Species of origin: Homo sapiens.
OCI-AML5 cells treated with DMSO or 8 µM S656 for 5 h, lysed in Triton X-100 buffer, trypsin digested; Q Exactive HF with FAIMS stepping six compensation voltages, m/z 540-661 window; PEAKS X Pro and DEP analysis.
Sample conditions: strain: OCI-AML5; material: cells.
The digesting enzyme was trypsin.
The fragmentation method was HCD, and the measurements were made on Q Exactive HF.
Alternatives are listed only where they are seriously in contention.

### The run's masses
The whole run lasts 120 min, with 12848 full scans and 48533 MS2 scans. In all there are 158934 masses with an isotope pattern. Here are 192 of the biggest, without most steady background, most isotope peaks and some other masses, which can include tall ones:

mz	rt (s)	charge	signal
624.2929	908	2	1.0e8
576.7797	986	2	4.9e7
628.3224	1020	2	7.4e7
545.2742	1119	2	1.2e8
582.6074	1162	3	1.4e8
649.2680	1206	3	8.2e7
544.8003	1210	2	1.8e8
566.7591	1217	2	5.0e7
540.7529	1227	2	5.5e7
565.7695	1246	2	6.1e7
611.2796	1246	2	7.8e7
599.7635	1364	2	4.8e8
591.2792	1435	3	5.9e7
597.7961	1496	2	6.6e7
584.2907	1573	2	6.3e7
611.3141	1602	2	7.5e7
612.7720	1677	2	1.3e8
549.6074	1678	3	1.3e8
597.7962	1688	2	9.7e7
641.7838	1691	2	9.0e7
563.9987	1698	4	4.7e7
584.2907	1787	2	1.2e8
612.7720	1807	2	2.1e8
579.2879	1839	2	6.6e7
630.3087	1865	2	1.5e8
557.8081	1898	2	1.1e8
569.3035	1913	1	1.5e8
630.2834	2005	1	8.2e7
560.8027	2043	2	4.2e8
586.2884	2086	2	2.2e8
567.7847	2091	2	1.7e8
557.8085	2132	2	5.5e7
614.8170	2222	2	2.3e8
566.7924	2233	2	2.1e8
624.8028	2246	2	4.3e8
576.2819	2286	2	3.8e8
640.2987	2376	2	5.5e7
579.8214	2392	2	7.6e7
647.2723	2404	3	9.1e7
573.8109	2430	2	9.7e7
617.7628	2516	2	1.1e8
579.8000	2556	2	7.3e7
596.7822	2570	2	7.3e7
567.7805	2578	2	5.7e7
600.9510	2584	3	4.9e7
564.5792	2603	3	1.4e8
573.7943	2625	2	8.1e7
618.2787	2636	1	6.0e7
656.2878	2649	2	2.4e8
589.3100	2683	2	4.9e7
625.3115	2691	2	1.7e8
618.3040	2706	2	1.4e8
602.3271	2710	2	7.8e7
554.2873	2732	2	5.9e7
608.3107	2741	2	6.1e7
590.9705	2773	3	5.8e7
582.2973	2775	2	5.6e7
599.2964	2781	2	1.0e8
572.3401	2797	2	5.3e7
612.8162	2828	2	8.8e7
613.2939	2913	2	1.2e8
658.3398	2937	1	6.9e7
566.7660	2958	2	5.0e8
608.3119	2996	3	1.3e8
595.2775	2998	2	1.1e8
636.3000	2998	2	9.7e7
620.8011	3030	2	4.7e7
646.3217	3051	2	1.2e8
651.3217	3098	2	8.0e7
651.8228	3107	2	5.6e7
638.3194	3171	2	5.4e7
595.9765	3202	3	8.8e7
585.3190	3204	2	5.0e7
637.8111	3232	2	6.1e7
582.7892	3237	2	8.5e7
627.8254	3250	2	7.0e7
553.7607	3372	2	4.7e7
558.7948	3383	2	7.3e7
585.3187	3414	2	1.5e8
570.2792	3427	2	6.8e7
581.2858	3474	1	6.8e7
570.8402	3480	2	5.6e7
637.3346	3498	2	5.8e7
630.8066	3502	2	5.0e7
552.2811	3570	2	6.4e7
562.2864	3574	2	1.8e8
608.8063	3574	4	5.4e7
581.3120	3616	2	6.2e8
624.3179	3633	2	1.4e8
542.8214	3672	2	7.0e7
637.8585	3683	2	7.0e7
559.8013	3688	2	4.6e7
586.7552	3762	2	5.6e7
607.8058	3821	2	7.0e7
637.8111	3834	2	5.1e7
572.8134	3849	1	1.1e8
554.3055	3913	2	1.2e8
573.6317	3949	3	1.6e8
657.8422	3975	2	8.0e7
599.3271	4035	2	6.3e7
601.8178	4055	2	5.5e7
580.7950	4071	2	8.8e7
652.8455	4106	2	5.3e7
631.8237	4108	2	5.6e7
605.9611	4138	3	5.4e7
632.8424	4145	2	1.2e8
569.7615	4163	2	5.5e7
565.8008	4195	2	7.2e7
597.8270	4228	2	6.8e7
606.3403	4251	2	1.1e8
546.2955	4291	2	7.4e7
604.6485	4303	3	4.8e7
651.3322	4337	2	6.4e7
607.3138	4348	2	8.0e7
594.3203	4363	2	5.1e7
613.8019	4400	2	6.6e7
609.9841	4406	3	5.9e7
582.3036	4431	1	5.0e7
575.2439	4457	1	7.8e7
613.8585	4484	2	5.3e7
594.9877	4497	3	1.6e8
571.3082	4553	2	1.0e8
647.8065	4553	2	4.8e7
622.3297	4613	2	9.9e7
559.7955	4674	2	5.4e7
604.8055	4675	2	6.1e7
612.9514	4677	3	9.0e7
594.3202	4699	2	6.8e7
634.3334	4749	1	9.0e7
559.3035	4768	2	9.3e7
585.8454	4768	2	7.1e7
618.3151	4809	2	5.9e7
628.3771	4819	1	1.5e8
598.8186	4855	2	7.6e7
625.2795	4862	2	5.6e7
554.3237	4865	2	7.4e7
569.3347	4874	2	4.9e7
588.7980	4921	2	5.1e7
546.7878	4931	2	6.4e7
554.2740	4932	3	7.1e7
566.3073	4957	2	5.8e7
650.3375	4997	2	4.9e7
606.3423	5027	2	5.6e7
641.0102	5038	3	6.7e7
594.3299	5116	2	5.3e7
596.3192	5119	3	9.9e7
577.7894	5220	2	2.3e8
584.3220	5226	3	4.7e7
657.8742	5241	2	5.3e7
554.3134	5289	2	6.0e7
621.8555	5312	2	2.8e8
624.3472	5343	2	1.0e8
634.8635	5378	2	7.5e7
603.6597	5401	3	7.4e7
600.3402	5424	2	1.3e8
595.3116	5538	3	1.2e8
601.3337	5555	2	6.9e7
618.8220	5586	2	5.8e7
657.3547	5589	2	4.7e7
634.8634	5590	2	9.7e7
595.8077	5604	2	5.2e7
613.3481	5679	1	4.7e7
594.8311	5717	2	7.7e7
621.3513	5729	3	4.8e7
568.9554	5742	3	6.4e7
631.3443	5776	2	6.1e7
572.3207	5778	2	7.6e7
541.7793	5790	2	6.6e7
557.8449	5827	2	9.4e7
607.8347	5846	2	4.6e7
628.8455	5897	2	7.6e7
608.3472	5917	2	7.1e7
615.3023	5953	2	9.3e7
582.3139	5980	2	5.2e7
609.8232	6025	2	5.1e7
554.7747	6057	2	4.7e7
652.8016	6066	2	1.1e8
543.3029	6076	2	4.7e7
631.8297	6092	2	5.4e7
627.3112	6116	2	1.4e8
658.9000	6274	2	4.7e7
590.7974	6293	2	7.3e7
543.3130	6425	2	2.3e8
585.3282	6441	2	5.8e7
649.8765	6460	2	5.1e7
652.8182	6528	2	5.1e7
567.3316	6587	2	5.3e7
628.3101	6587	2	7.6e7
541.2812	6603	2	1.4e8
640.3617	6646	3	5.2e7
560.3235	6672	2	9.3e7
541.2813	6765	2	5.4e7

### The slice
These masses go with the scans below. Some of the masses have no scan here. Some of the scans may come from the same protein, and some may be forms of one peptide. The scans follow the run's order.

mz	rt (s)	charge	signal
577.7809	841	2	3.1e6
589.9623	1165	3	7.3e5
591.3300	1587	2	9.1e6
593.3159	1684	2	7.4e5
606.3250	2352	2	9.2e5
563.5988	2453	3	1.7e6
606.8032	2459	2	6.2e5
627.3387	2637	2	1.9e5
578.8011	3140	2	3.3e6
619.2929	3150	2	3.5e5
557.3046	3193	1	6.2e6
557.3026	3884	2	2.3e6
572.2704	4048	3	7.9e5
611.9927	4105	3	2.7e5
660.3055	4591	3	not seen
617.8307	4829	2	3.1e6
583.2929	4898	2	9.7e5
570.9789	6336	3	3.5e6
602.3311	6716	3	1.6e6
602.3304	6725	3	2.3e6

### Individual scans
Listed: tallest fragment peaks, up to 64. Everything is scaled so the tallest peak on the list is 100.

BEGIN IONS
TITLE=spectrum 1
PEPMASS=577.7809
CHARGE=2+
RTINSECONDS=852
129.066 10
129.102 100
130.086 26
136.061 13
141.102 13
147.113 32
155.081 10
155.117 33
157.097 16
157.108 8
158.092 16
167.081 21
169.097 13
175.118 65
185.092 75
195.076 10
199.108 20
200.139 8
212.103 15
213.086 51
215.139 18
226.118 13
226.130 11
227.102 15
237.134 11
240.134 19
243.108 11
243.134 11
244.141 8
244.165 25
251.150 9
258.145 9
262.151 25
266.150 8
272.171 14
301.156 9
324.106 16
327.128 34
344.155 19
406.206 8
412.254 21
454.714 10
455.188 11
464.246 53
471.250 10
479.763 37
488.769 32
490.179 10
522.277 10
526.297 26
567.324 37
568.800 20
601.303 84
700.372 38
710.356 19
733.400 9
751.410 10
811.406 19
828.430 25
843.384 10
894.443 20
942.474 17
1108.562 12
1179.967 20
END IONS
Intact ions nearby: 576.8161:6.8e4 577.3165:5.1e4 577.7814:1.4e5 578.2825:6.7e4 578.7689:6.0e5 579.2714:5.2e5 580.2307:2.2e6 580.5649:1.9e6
What each peak is: 157.108 = y1-H2O | 158.092 = y1-NH3 | 175.118 = y1 | 185.092 = a2 | 195.076 = b2-H2O | 213.086 = b2 | 301.156 = y5(2+) | 327.128 = b3 | 406.206 = y7-NH3(2+) | 455.188 = b4 | 464.246 = y4 | 601.303 = y5 | 700.372 = y6 | 811.406 = y7-NH3 | 828.430 = y7 | 942.474 = y8
Candidate: [Delta:H(2)C(2)]-DANQVHSTTR, probability 80%

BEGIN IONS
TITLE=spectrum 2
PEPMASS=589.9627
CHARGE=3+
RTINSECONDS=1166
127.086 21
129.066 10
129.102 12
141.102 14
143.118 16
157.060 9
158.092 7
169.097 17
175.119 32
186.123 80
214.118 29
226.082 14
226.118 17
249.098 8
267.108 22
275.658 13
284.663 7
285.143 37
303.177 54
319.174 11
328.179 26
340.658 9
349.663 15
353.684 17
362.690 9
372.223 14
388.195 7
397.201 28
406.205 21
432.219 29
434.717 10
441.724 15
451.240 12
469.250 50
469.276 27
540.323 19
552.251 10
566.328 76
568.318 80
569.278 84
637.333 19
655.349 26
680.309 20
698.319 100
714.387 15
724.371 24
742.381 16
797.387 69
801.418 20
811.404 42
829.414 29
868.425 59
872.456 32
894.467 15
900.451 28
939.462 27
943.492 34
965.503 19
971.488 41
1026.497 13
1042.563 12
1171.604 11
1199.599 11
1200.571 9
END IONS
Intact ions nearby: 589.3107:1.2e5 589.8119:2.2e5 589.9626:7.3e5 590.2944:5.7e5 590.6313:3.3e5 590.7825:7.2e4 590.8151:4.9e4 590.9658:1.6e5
What each peak is: 141.102 = int. PA-CO | 158.092 = y1-NH3 | 169.097 = int. PA | 175.119 = y1 | 249.098 = int. EH-H2O | 267.108 = int. EH | 275.658 = b5-H2O(2+) | 284.663 = b5(2+) | 285.143 = y4(2+) | 303.177 = y2 | 319.174 = b6-H2O(2+) | 328.179 = b6(2+) | 340.658 = y5-H2O(2+) | 349.663 = y5(2+) | 362.690 = b7-H2O(2+) | 406.205 = b8-H2O(2+) | 432.219 = y3 | 434.717 = y7(2+) | 441.724 = b9-H2O(2+) | 451.240 = b4-H2O | 469.250 = b4 | 540.323 = a5 | 552.251 = y4-NH3 | 568.318 = b5 | 569.278 = y4 | 637.333 = b6-H2O | 655.349 = b6 | 680.309 = y5-H2O | 698.319 = y5 | 714.387 = a7 | 724.371 = b7-H2O | 742.381 = b7 | 797.387 = y6 | 801.418 = a8 | 811.404 = b8-H2O | 829.414 = b8 | 868.425 = y7 | 872.456 = a9 | 900.451 = b9 | 939.462 = y8 | 943.492 = a10 | 971.488 = b10 | 1026.497 = y9 | 1171.604 = a12 | 1199.599 = b12
Candidate: [Carbamidomethyl]-RPASVSSSAAVEHEQR, probability 65%

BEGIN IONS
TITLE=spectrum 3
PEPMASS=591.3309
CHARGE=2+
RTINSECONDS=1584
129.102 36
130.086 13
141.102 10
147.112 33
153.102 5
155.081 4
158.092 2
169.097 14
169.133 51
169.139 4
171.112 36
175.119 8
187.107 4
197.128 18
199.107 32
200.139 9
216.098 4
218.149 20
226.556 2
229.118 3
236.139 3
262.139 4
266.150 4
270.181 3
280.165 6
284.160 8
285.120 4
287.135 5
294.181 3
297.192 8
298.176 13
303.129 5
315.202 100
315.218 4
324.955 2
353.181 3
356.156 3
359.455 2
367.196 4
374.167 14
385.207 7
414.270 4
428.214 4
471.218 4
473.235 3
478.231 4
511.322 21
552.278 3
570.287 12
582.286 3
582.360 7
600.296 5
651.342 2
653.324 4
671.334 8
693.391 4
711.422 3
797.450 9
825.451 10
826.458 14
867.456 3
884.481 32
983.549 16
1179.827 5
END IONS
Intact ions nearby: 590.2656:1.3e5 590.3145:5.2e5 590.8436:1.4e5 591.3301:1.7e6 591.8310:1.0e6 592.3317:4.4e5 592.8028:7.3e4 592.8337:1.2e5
What each peak is: 129.102 = y1-H2O | 130.086 = y1-NH3 | 141.102 = int. AP-CO | 147.112 = y1 | 169.097 = int. AP | 169.133 = int. PV-CO | 171.112 = a2 | 187.107 = int. VS | 197.128 = int. PV | 199.107 = b2 | 200.139 = y2-H2O | 216.098 = int. SQ | 218.149 = y2 | 266.150 = int. PVS-H2O | 270.181 = a3 | 280.165 = b3-H2O | 284.160 = int. PVS | 285.120 = int. SSQ-H2O | 287.135 = int. SQA | 294.181 = int. PVP | 297.192 = y3-H2O | 298.176 = b3 | 303.129 = int. SSQ | 315.202 = y3 | 367.196 = b4-H2O | 374.167 = int. SSQA | 385.207 = b4 | 414.270 = y4 | 511.322 = y5 | 570.287 = int. PVSSQA | 582.286 = b6-H2O | 582.360 = y6 | 600.296 = b6 | 653.324 = b7-H2O | 671.334 = b7 | 693.391 = y7-NH3 | 797.450 = y8 | 867.456 = b9 | 884.481 = y9 | 983.549 = y10
Candidate: TPVSSQAPVPAK, probability 99%

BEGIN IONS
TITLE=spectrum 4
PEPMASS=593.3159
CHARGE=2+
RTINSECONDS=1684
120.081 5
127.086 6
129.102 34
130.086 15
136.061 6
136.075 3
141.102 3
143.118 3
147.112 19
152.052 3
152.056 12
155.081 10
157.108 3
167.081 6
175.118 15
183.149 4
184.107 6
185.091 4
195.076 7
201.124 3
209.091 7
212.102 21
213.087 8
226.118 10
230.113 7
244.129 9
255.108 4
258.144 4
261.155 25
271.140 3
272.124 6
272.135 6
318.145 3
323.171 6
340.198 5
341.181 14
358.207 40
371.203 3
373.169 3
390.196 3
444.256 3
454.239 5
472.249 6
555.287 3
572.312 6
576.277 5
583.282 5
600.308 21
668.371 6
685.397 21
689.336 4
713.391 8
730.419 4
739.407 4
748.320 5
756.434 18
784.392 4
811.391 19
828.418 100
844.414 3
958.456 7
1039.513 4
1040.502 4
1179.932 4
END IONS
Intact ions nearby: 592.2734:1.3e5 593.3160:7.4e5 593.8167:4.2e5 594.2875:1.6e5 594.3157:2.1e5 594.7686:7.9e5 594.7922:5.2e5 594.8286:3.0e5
What each peak is: 129.102 = y1-H2O | 130.086 = y1-NH3 | 147.112 = y1 | 184.107 = int. PN-CO | 185.091 = int. DP-CO | 201.124 = int. VT | 212.102 = int. PN | 213.087 = int. DP | 230.113 = int. TQ | 244.129 = y2-NH3 | 255.108 = b2-NH3 | 261.155 = y2 | 272.135 = b2 | 340.198 = y3-H2O | 341.181 = y3-NH3 | 358.207 = y3 | 371.203 = b3 | 444.256 = a4 | 454.239 = b4-H2O | 472.249 = b4 | 572.312 = a5 | 583.282 = b5-NH3 | 600.308 = b5 | 685.397 = a6 | 713.391 = b6 | 811.391 = b7-NH3 | 828.418 = b7 | 1039.513 = b9
Candidate: RDVTQLDPNK, probability 99%

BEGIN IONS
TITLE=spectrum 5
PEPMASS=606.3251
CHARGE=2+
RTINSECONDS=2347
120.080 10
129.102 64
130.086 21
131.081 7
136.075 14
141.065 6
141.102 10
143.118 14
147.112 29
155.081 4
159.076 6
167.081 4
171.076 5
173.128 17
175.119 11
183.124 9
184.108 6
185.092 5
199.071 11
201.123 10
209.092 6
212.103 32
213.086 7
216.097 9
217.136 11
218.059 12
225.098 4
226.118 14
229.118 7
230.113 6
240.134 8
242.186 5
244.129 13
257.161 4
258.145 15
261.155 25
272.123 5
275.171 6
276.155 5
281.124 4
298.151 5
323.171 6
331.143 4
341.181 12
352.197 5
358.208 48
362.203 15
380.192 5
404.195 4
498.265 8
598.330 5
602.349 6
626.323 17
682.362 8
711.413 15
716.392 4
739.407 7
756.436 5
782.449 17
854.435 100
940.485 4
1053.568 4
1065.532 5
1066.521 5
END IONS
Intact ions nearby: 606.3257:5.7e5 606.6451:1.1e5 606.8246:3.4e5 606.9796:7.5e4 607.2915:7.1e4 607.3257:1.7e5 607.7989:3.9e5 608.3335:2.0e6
Against scan 4, this peptide measures about 26.02 Da heavier. Recurring here: that scan's y1, y2 and y3. Moved by the same mass: that scan's b2 to 298.151, b4 to 498.265, b5 to 626.323, b6 to 739.407, b7 to 854.435.
What each peak is: 129.102 = y1-H2O | 130.086 = y1-NH3 | 147.112 = y1 | 183.124 = b1 | 244.129 = y2-NH3 | 261.155 = y2 | 281.124 = b2-NH3 | 298.151 = b2 | 341.181 = y3-NH3 | 358.208 = y3 | 380.192 = b3-NH3 | 498.265 = b4 | 598.330 = a5 | 626.323 = b5 | 711.413 = a6 | 739.407 = b6 | 854.435 = b7 | 1065.532 = b9
Candidate: [Delta:H(2)C(2)]-RDVTQLDPNK, probability 90%

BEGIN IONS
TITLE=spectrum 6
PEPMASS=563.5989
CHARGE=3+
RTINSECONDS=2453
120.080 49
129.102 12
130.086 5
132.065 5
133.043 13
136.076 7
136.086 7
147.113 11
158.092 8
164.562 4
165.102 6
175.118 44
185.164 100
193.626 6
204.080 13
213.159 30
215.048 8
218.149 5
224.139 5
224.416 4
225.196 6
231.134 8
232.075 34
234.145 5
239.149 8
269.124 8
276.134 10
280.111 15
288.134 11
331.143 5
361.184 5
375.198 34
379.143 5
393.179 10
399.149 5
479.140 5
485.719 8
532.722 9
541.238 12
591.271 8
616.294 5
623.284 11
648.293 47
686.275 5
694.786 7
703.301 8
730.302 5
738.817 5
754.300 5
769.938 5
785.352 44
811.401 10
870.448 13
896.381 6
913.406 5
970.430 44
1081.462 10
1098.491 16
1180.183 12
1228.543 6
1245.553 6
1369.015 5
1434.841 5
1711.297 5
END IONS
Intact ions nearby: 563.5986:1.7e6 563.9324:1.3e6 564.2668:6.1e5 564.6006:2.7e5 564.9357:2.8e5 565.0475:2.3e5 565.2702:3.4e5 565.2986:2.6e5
What each peak is: 120.080 = Imm-F | 133.043 = Imm-C(cam) | 158.092 = y1-NH3 | 175.118 = y1 | 185.164 = a2 | 204.080 = int. AC[Carbamidomethyl]-CO | 213.159 = b2 | 232.075 = int. AC[Carbamidomethyl] | 276.134 = int. FQ | 331.143 = int. VAC[Carbamidomethyl] | 375.198 = y3 | 379.143 = int. AC[Carbamidomethyl]F | 393.179 = y7(2+) | 485.719 = y9(2+) | 591.271 = y5 | 623.284 = y11(2+) | 648.293 = y6 | 694.786 = y12-NH3(2+) | 703.301 = y12(2+) | 730.302 = y13-NH3(2+) | 738.817 = y13(2+) | 785.352 = y7 | 896.381 = y8-NH3 | 913.406 = y8 | 970.430 = y9 | 1081.462 = y10-NH3 | 1098.491 = y10 | 1245.553 = y11
Candidate: LVAC[Carbamidomethyl]FQGQHGTDAER, probability 99%

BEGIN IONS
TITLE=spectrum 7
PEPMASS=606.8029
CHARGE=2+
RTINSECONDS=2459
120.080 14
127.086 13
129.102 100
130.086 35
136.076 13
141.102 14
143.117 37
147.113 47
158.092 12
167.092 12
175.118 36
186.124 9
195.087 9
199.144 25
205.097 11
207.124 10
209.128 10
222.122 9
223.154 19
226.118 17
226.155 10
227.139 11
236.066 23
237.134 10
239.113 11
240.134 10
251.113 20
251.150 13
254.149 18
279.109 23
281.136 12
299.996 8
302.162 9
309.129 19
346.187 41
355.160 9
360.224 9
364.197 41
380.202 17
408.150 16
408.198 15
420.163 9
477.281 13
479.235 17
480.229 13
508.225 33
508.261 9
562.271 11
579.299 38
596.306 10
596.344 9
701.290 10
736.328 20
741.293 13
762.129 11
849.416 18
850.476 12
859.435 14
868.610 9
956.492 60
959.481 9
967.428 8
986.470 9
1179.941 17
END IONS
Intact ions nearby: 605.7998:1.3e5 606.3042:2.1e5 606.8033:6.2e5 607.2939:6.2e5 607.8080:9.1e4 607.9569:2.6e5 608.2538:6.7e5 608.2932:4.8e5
What each peak is: 129.102 = y1-H2O | 130.086 = y1-NH3 | 147.113 = y1 | 199.144 = a2 | 209.128 = b2-H2O | 227.139 = b2 | 346.187 = b3-H2O | 360.224 = y3 | 364.197 = b3 | 477.281 = b4 | 736.328 = y6 | 849.416 = y7 | 967.428 = b8 | 986.470 = y8
Candidate: [Delta:H(2)C(2)]-ISHIC[Carbamidomethyl]TDNVK, probability 85%

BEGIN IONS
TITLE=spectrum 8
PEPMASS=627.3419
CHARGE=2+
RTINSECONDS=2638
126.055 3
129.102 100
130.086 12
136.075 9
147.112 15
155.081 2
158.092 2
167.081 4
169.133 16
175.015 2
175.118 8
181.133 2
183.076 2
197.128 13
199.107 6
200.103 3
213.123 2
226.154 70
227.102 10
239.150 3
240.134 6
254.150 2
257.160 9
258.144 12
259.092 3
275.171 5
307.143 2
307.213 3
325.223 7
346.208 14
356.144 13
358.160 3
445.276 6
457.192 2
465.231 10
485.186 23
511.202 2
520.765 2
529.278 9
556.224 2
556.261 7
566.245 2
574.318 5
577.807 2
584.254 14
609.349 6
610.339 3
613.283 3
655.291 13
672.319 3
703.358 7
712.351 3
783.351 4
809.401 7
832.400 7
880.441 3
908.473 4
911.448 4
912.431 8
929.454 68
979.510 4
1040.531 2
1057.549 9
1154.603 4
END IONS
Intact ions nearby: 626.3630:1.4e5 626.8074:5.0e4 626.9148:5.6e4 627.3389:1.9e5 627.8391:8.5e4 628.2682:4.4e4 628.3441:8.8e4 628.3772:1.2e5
What each peak is: 129.102 = y1-H2O | 130.086 = y1-NH3 | 147.112 = y1 | 169.133 = a2 | 197.128 = b2 | 199.107 = int. PE-CO | 200.103 = int. AQ | 226.154 = int. PK | 227.102 = int. PE | 257.160 = y2-H2O | 258.144 = y2-NH3 | 259.092 = int. EE | 275.171 = y2 | 307.213 = b3-H2O | 325.223 = b3 | 346.208 = y3 | 356.144 = int. PEE | 358.160 = int. EEV | 445.276 = y4 | 465.231 = y8(2+) | 485.186 = int. PEEE | 520.765 = y9-NH3(2+) | 529.278 = y9(2+) | 574.318 = y5 | 577.807 = y10(2+) | 584.254 = int. PEEEV | 655.291 = int. PEEEVA | 703.358 = y6 | 809.401 = b7 | 832.400 = y7 | 908.473 = b8 | 911.448 = y8-H2O | 912.431 = y8-NH3 | 929.454 = y8 | 979.510 = b9 | 1040.531 = y9-NH3 | 1057.549 = y9 | 1154.603 = y10
Candidate: VPKPEEEVAQK, probability 99%

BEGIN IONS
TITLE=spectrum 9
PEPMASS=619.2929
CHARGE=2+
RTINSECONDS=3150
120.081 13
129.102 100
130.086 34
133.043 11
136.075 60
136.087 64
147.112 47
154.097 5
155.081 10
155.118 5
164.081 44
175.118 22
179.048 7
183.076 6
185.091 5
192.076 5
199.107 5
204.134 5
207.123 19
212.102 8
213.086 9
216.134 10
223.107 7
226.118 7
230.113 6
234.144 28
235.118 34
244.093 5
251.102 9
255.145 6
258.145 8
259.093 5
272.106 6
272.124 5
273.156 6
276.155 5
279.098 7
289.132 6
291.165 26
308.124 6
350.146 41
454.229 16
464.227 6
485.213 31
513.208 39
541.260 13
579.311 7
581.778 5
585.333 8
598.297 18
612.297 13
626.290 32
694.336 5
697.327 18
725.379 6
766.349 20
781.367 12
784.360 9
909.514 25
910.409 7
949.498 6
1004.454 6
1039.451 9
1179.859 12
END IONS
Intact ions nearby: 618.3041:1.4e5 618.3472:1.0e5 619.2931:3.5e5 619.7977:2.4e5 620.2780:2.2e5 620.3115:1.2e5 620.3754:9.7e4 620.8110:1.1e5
What each peak is: 129.102 = y1-H2O | 130.086 = y1-NH3 | 136.075 = Imm-Y | 136.087 = a1 | 147.112 = y1 | 164.081 = b1 | 207.123 = a2 | 216.134 = y2-H2O | 223.107 = int. SY-CO | 234.144 = y2 | 235.118 = b2 | 251.102 = int. SY | 273.156 = y3-H2O | 279.098 = int. DY | 291.165 = y3 | 308.124 = int. SYG | 350.146 = b3 | 454.229 = y4 | 485.213 = a4 | 513.208 = b4 | 541.260 = y5 | 598.297 = a5 | 612.297 = y6 | 626.290 = b5 | 697.327 = b6 | 725.379 = y7 | 766.349 = b7-H2O | 784.360 = b7
Candidate: [Delta:H(2)C(2)]-HADYIASYGSK, probability 90%

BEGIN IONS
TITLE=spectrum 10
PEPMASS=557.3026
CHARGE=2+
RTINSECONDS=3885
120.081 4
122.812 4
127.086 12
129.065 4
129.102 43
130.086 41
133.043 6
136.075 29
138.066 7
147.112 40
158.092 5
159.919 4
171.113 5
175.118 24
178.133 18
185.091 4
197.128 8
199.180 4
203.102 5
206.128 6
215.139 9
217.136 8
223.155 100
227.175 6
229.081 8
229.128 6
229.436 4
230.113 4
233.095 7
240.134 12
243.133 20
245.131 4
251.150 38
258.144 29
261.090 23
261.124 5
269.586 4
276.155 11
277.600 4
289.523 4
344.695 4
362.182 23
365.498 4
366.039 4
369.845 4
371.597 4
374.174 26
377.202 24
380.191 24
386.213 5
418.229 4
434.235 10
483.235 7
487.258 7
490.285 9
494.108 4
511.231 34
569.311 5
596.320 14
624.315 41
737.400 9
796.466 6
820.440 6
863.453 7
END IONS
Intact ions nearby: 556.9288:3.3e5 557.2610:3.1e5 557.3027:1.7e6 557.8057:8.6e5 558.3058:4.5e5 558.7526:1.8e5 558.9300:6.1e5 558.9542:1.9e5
What each peak is: 129.102 = y1-H2O | 130.086 = y1-NH3 | 147.112 = y1 | 197.128 = int. LT-H2O | 199.180 = int. IL-CO | 215.139 = int. LT | 217.136 = int. MI-CO | 223.155 = a2 | 227.175 = int. IL | 233.095 = int. EM-CO | 243.133 = int. IE | 245.131 = int. MI | 251.150 = b2 | 258.144 = y2-H2O | 261.090 = int. EM | 276.155 = y2 | 362.182 = b3-H2O | 374.174 = int. IEM | 377.202 = y3 | 380.191 = b3 | 483.235 = a4 | 487.258 = int. IEMI | 490.285 = y4 | 511.231 = b4 | 596.320 = a5 | 624.315 = b5 | 737.400 = b6 | 820.440 = b7-H2O | 863.453 = y7
Candidate: HIEMILTEK, probability 99%

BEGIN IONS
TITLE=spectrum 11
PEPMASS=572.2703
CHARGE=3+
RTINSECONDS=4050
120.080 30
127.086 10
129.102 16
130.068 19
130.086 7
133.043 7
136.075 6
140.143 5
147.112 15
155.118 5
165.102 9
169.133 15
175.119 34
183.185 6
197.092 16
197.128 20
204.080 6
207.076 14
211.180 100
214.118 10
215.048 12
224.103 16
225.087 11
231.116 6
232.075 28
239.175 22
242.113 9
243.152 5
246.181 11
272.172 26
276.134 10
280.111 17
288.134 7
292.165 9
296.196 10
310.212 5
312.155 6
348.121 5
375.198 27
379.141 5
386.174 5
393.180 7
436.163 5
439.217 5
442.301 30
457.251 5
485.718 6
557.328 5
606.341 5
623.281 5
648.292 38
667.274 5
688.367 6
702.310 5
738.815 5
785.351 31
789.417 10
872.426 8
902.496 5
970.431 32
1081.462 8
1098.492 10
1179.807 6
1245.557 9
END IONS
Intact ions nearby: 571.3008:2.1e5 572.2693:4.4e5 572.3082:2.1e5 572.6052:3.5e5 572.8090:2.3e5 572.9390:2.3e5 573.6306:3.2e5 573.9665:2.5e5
Relative to scan 6, the neutral mass is about 26.01 Da heavier. Shared peaks include that scan's y7, y7(2+), y9, y9(2+), y10, y11, y11(2+) and y13(2+). Shifted by that mass: that scan's b2 to 239.175.
What each peak is: 120.080 = Imm-F | 133.043 = Imm-C(cam) | 175.119 = y1 | 204.080 = int. AC[Carbamidomethyl]-CO | 211.180 = a2 | 232.075 = int. AC[Carbamidomethyl] | 239.175 = b2 | 276.134 = int. FQ | 310.212 = b3 | 375.198 = y3 | 379.141 = int. AC[Carbamidomethyl]F | 393.180 = y7(2+) | 436.163 = int. C[Carbamidomethyl]FQ | 485.718 = y9(2+) | 623.281 = y11(2+) | 648.292 = y6 | 738.815 = y13(2+) | 785.351 = y7 | 970.431 = y9 | 1081.462 = y10-NH3 | 1098.492 = y10 | 1245.557 = y11
Candidate: [Delta:H(2)C(2)]-LVAC[Carbamidomethyl]FQGQHGTDAER, probability 80%

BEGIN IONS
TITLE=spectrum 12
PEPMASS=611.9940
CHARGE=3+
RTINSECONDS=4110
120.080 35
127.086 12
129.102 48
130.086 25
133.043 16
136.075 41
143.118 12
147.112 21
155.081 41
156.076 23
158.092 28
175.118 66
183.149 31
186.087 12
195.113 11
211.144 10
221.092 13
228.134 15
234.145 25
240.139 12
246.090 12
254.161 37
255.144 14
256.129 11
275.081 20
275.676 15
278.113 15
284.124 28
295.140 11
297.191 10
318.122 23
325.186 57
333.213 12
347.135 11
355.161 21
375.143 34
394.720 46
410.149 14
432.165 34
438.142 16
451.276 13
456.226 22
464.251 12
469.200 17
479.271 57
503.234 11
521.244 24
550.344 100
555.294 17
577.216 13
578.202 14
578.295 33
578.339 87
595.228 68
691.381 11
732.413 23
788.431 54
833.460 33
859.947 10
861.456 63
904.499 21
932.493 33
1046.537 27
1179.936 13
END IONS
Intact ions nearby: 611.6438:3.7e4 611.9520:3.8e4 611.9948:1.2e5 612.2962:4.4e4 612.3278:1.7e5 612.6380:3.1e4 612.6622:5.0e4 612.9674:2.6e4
What each peak is: 129.102 = y1-H2O | 130.086 = y1-NH3 | 147.112 = y1 | 234.145 = y2 | 240.139 = b4(2+) | 254.161 = b2 | 284.124 = int. PGE | 325.186 = int. PQV | 333.213 = y3 | 355.161 = int. PGEA | 394.720 = y7(2+) | 451.276 = a4 | 456.226 = int. PINM | 464.251 = y4 | 469.200 = int. PGEAN | 479.271 = b4 | 550.344 = a5 | 555.294 = int. PINMV | 578.295 = y5 | 578.339 = b5 | 691.381 = y6 | 732.413 = b7 | 788.431 = y7 | 833.460 = a8 | 859.947 = y16-H2O(2+) | 861.456 = b8 | 904.499 = a9 | 932.493 = b9 | 1046.537 = b10
Candidate: PRPQVPGEANPINMVSK, probability 99%

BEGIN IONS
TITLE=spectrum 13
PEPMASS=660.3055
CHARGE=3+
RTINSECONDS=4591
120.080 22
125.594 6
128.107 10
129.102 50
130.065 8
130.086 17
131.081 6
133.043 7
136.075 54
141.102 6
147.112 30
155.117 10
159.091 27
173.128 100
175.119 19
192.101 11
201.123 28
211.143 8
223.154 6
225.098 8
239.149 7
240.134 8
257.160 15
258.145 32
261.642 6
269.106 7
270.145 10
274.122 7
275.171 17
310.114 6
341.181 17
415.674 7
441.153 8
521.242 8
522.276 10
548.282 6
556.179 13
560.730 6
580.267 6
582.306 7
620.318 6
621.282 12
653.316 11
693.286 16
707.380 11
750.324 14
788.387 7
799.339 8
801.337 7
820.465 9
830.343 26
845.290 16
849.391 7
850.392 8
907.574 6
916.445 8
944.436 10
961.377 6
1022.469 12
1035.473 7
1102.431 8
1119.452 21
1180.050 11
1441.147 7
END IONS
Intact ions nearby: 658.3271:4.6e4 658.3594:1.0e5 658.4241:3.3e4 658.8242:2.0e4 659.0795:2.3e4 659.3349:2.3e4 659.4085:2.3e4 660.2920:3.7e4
What each peak is: 136.075 = Imm-Y | 159.091 = Imm-W | 175.119 = y1 | 261.642 = b4(2+) | 522.276 = b4 | 621.282 = y5 | 653.316 = b5 | 750.324 = y6 | 849.391 = y7 | 916.445 = a7 | 944.436 = b7 | 1035.473 = y8
Candidate: RHVEMYQWVETEESR, probability 99%

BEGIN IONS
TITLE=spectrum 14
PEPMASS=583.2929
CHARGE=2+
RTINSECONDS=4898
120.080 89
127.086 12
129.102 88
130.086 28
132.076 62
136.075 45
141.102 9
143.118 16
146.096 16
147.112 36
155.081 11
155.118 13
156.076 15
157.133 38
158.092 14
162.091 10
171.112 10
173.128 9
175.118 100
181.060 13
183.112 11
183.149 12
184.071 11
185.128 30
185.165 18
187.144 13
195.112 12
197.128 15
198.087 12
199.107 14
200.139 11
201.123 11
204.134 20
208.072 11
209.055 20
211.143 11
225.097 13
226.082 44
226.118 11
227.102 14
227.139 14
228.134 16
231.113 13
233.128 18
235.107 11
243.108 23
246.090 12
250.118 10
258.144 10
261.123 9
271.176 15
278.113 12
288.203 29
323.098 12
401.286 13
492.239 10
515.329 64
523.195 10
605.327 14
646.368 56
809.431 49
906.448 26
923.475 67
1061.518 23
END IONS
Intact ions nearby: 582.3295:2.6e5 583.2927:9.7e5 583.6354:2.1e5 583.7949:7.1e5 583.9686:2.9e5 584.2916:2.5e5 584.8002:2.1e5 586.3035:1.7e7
What each peak is: 136.075 = Imm-Y | 158.092 = y1-NH3 | 175.118 = y1 | 225.097 = b2-H2O | 226.082 = b2-NH3 | 243.108 = b2 | 271.176 = y2-NH3 | 288.203 = y2 | 401.286 = y3 | 515.329 = y4 | 523.195 = int. NYMN | 646.368 = y5 | 809.431 = y6 | 906.448 = y7-NH3 | 923.475 = y7
Candidate: NQNYMNILR, probability 99%

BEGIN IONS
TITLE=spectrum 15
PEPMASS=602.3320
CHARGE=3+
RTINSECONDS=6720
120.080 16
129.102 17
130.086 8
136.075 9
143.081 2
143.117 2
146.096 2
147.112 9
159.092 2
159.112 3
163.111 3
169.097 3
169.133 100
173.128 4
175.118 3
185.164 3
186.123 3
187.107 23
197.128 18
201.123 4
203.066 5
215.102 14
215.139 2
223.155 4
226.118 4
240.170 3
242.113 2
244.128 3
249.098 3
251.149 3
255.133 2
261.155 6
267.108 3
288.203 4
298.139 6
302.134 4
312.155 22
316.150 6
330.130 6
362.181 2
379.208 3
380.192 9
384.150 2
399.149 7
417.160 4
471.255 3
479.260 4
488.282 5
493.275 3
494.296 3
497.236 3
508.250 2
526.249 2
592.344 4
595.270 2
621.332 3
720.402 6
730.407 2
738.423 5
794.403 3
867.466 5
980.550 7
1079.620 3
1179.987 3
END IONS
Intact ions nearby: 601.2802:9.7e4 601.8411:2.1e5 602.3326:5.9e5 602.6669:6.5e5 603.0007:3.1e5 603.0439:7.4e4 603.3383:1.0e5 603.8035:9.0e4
What each peak is: 129.102 = y1-H2O | 130.086 = y1-NH3 | 147.112 = y1 | 169.133 = a2 | 173.128 = int. SL-CO | 187.107 = int. DV-CO | 197.128 = b2 | 201.123 = int. SL | 203.066 = int. DS | 215.102 = int. DV | 223.155 = int. HI-CO | 244.128 = y2-NH3 | 249.098 = int. EH-H2O | 251.149 = int. HI | 261.155 = y2 | 267.108 = int. EH | 298.139 = int. DSL-H2O | 302.134 = int. VDS | 312.155 = b3 | 316.150 = int. DSL | 330.130 = int. DVD | 362.181 = int. IEH-H2O | 379.208 = int. HIQ | 380.192 = int. IEH | 417.160 = int. DVDS | 471.255 = y4-NH3 | 479.260 = int. VIEH | 488.282 = y4 | 493.275 = int. IEHI | 508.250 = int. EHIQ | 526.249 = b5 | 595.270 = b6-H2O | 738.423 = y6 | 867.466 = y7 | 980.550 = y8 | 1079.620 = y9
Candidate: [Delta:H(2)C(2)]-GLDVDSLVIEHIQVNK, probability 90%

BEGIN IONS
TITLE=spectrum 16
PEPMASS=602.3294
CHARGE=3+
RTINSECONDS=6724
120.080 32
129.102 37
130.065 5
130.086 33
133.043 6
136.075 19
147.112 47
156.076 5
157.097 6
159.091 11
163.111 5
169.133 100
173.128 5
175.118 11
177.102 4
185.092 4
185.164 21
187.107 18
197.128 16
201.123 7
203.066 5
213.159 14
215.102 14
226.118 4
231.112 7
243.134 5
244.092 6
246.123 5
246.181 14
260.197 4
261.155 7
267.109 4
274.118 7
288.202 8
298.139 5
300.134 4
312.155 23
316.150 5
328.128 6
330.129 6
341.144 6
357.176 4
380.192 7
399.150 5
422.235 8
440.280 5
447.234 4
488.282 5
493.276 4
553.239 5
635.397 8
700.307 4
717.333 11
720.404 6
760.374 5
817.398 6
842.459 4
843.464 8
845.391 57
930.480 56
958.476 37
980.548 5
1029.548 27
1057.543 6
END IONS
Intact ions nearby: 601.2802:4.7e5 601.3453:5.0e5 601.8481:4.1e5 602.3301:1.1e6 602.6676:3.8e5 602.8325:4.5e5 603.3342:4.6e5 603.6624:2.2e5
What each peak is: 129.102 = y1-H2O | 130.086 = y1-NH3 | 147.112 = y1 | 169.133 = a2 | 197.128 = b2 | 261.155 = y2 | 298.139 = int. DSL-H2O | 312.155 = b3 | 316.150 = int. DSL | 330.129 = int. DVD | 380.192 = int. IEH | 488.282 = y4 | 493.276 = int. IEHI | 980.548 = y8
Candidate: [Delta:H(2)C(2)]-GLDVDSLVIEHIQVNK, probability 40%

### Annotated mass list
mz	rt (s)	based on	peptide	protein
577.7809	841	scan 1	[Delta:H(2)C(2)]-DANQVHSTTR (uncertain)	IRF2BP2, if the peptide is right
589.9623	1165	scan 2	[Carbamidomethyl]-RPASVSSSAAVEHEQR (uncertain)	IRF2BP2, if the peptide is right
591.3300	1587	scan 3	TPVSSQAPVPAK	INPP5D
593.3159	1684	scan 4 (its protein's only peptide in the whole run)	RDVTQLDPNK	FAF1 (rests on one peptide)
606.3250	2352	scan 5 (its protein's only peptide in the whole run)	[Delta:H(2)C(2)]-RDVTQLDPNK	FAF1 (rests on one peptide)
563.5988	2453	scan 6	LVAC[Carbamidomethyl]FQGQHGTDAER	ARHGAP17
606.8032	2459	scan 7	[Delta:H(2)C(2)]-ISHIC[Carbamidomethyl]TDNVK	INPP5D
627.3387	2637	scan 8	VPKPEEEVAQK	RPL17
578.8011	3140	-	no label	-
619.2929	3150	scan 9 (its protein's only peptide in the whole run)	[Delta:H(2)C(2)]-HADYIASYGSK	RABGGTB (rests on one peptide)
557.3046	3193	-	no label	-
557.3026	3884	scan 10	HIEMILTEK	RPL17
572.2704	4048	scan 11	[Delta:H(2)C(2)]-LVAC[Carbamidomethyl]FQGQHGTDAER (uncertain)	ARHGAP17, if the peptide is right
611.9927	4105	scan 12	PRPQVPGEANPINMVSK	INPP5D
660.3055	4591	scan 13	RHVEMYQWVETEESR	TMEM43
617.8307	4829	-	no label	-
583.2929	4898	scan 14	NQNYMNILR	INPP5D
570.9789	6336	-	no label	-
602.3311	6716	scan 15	[Delta:H(2)C(2)]-GLDVDSLVIEHIQVNK	RPL17
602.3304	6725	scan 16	[Delta:H(2)C(2)]-GLDVDSLVIEHIQVNK (only a guess)	RPL17, if the peptide is right

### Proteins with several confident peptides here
- Scans 3, 7, 12 and 14: 4 peptides of Phosphatidylinositol 3,4,5-trisphosphate 5-phosphatase 1 (INPP5D, Q92835). These scans cover residues 248-264, 502-511, 553-561 and 1108-1119 of its 1189 residues.
- Scans 8, 10 and 15: 3 peptides of Large ribosomal subunit protein uL22 (RPL17, P18621). These scans cover residues 106-121, 145-153 and 157-167 of its 184 residues. Scan 16 may belong here too.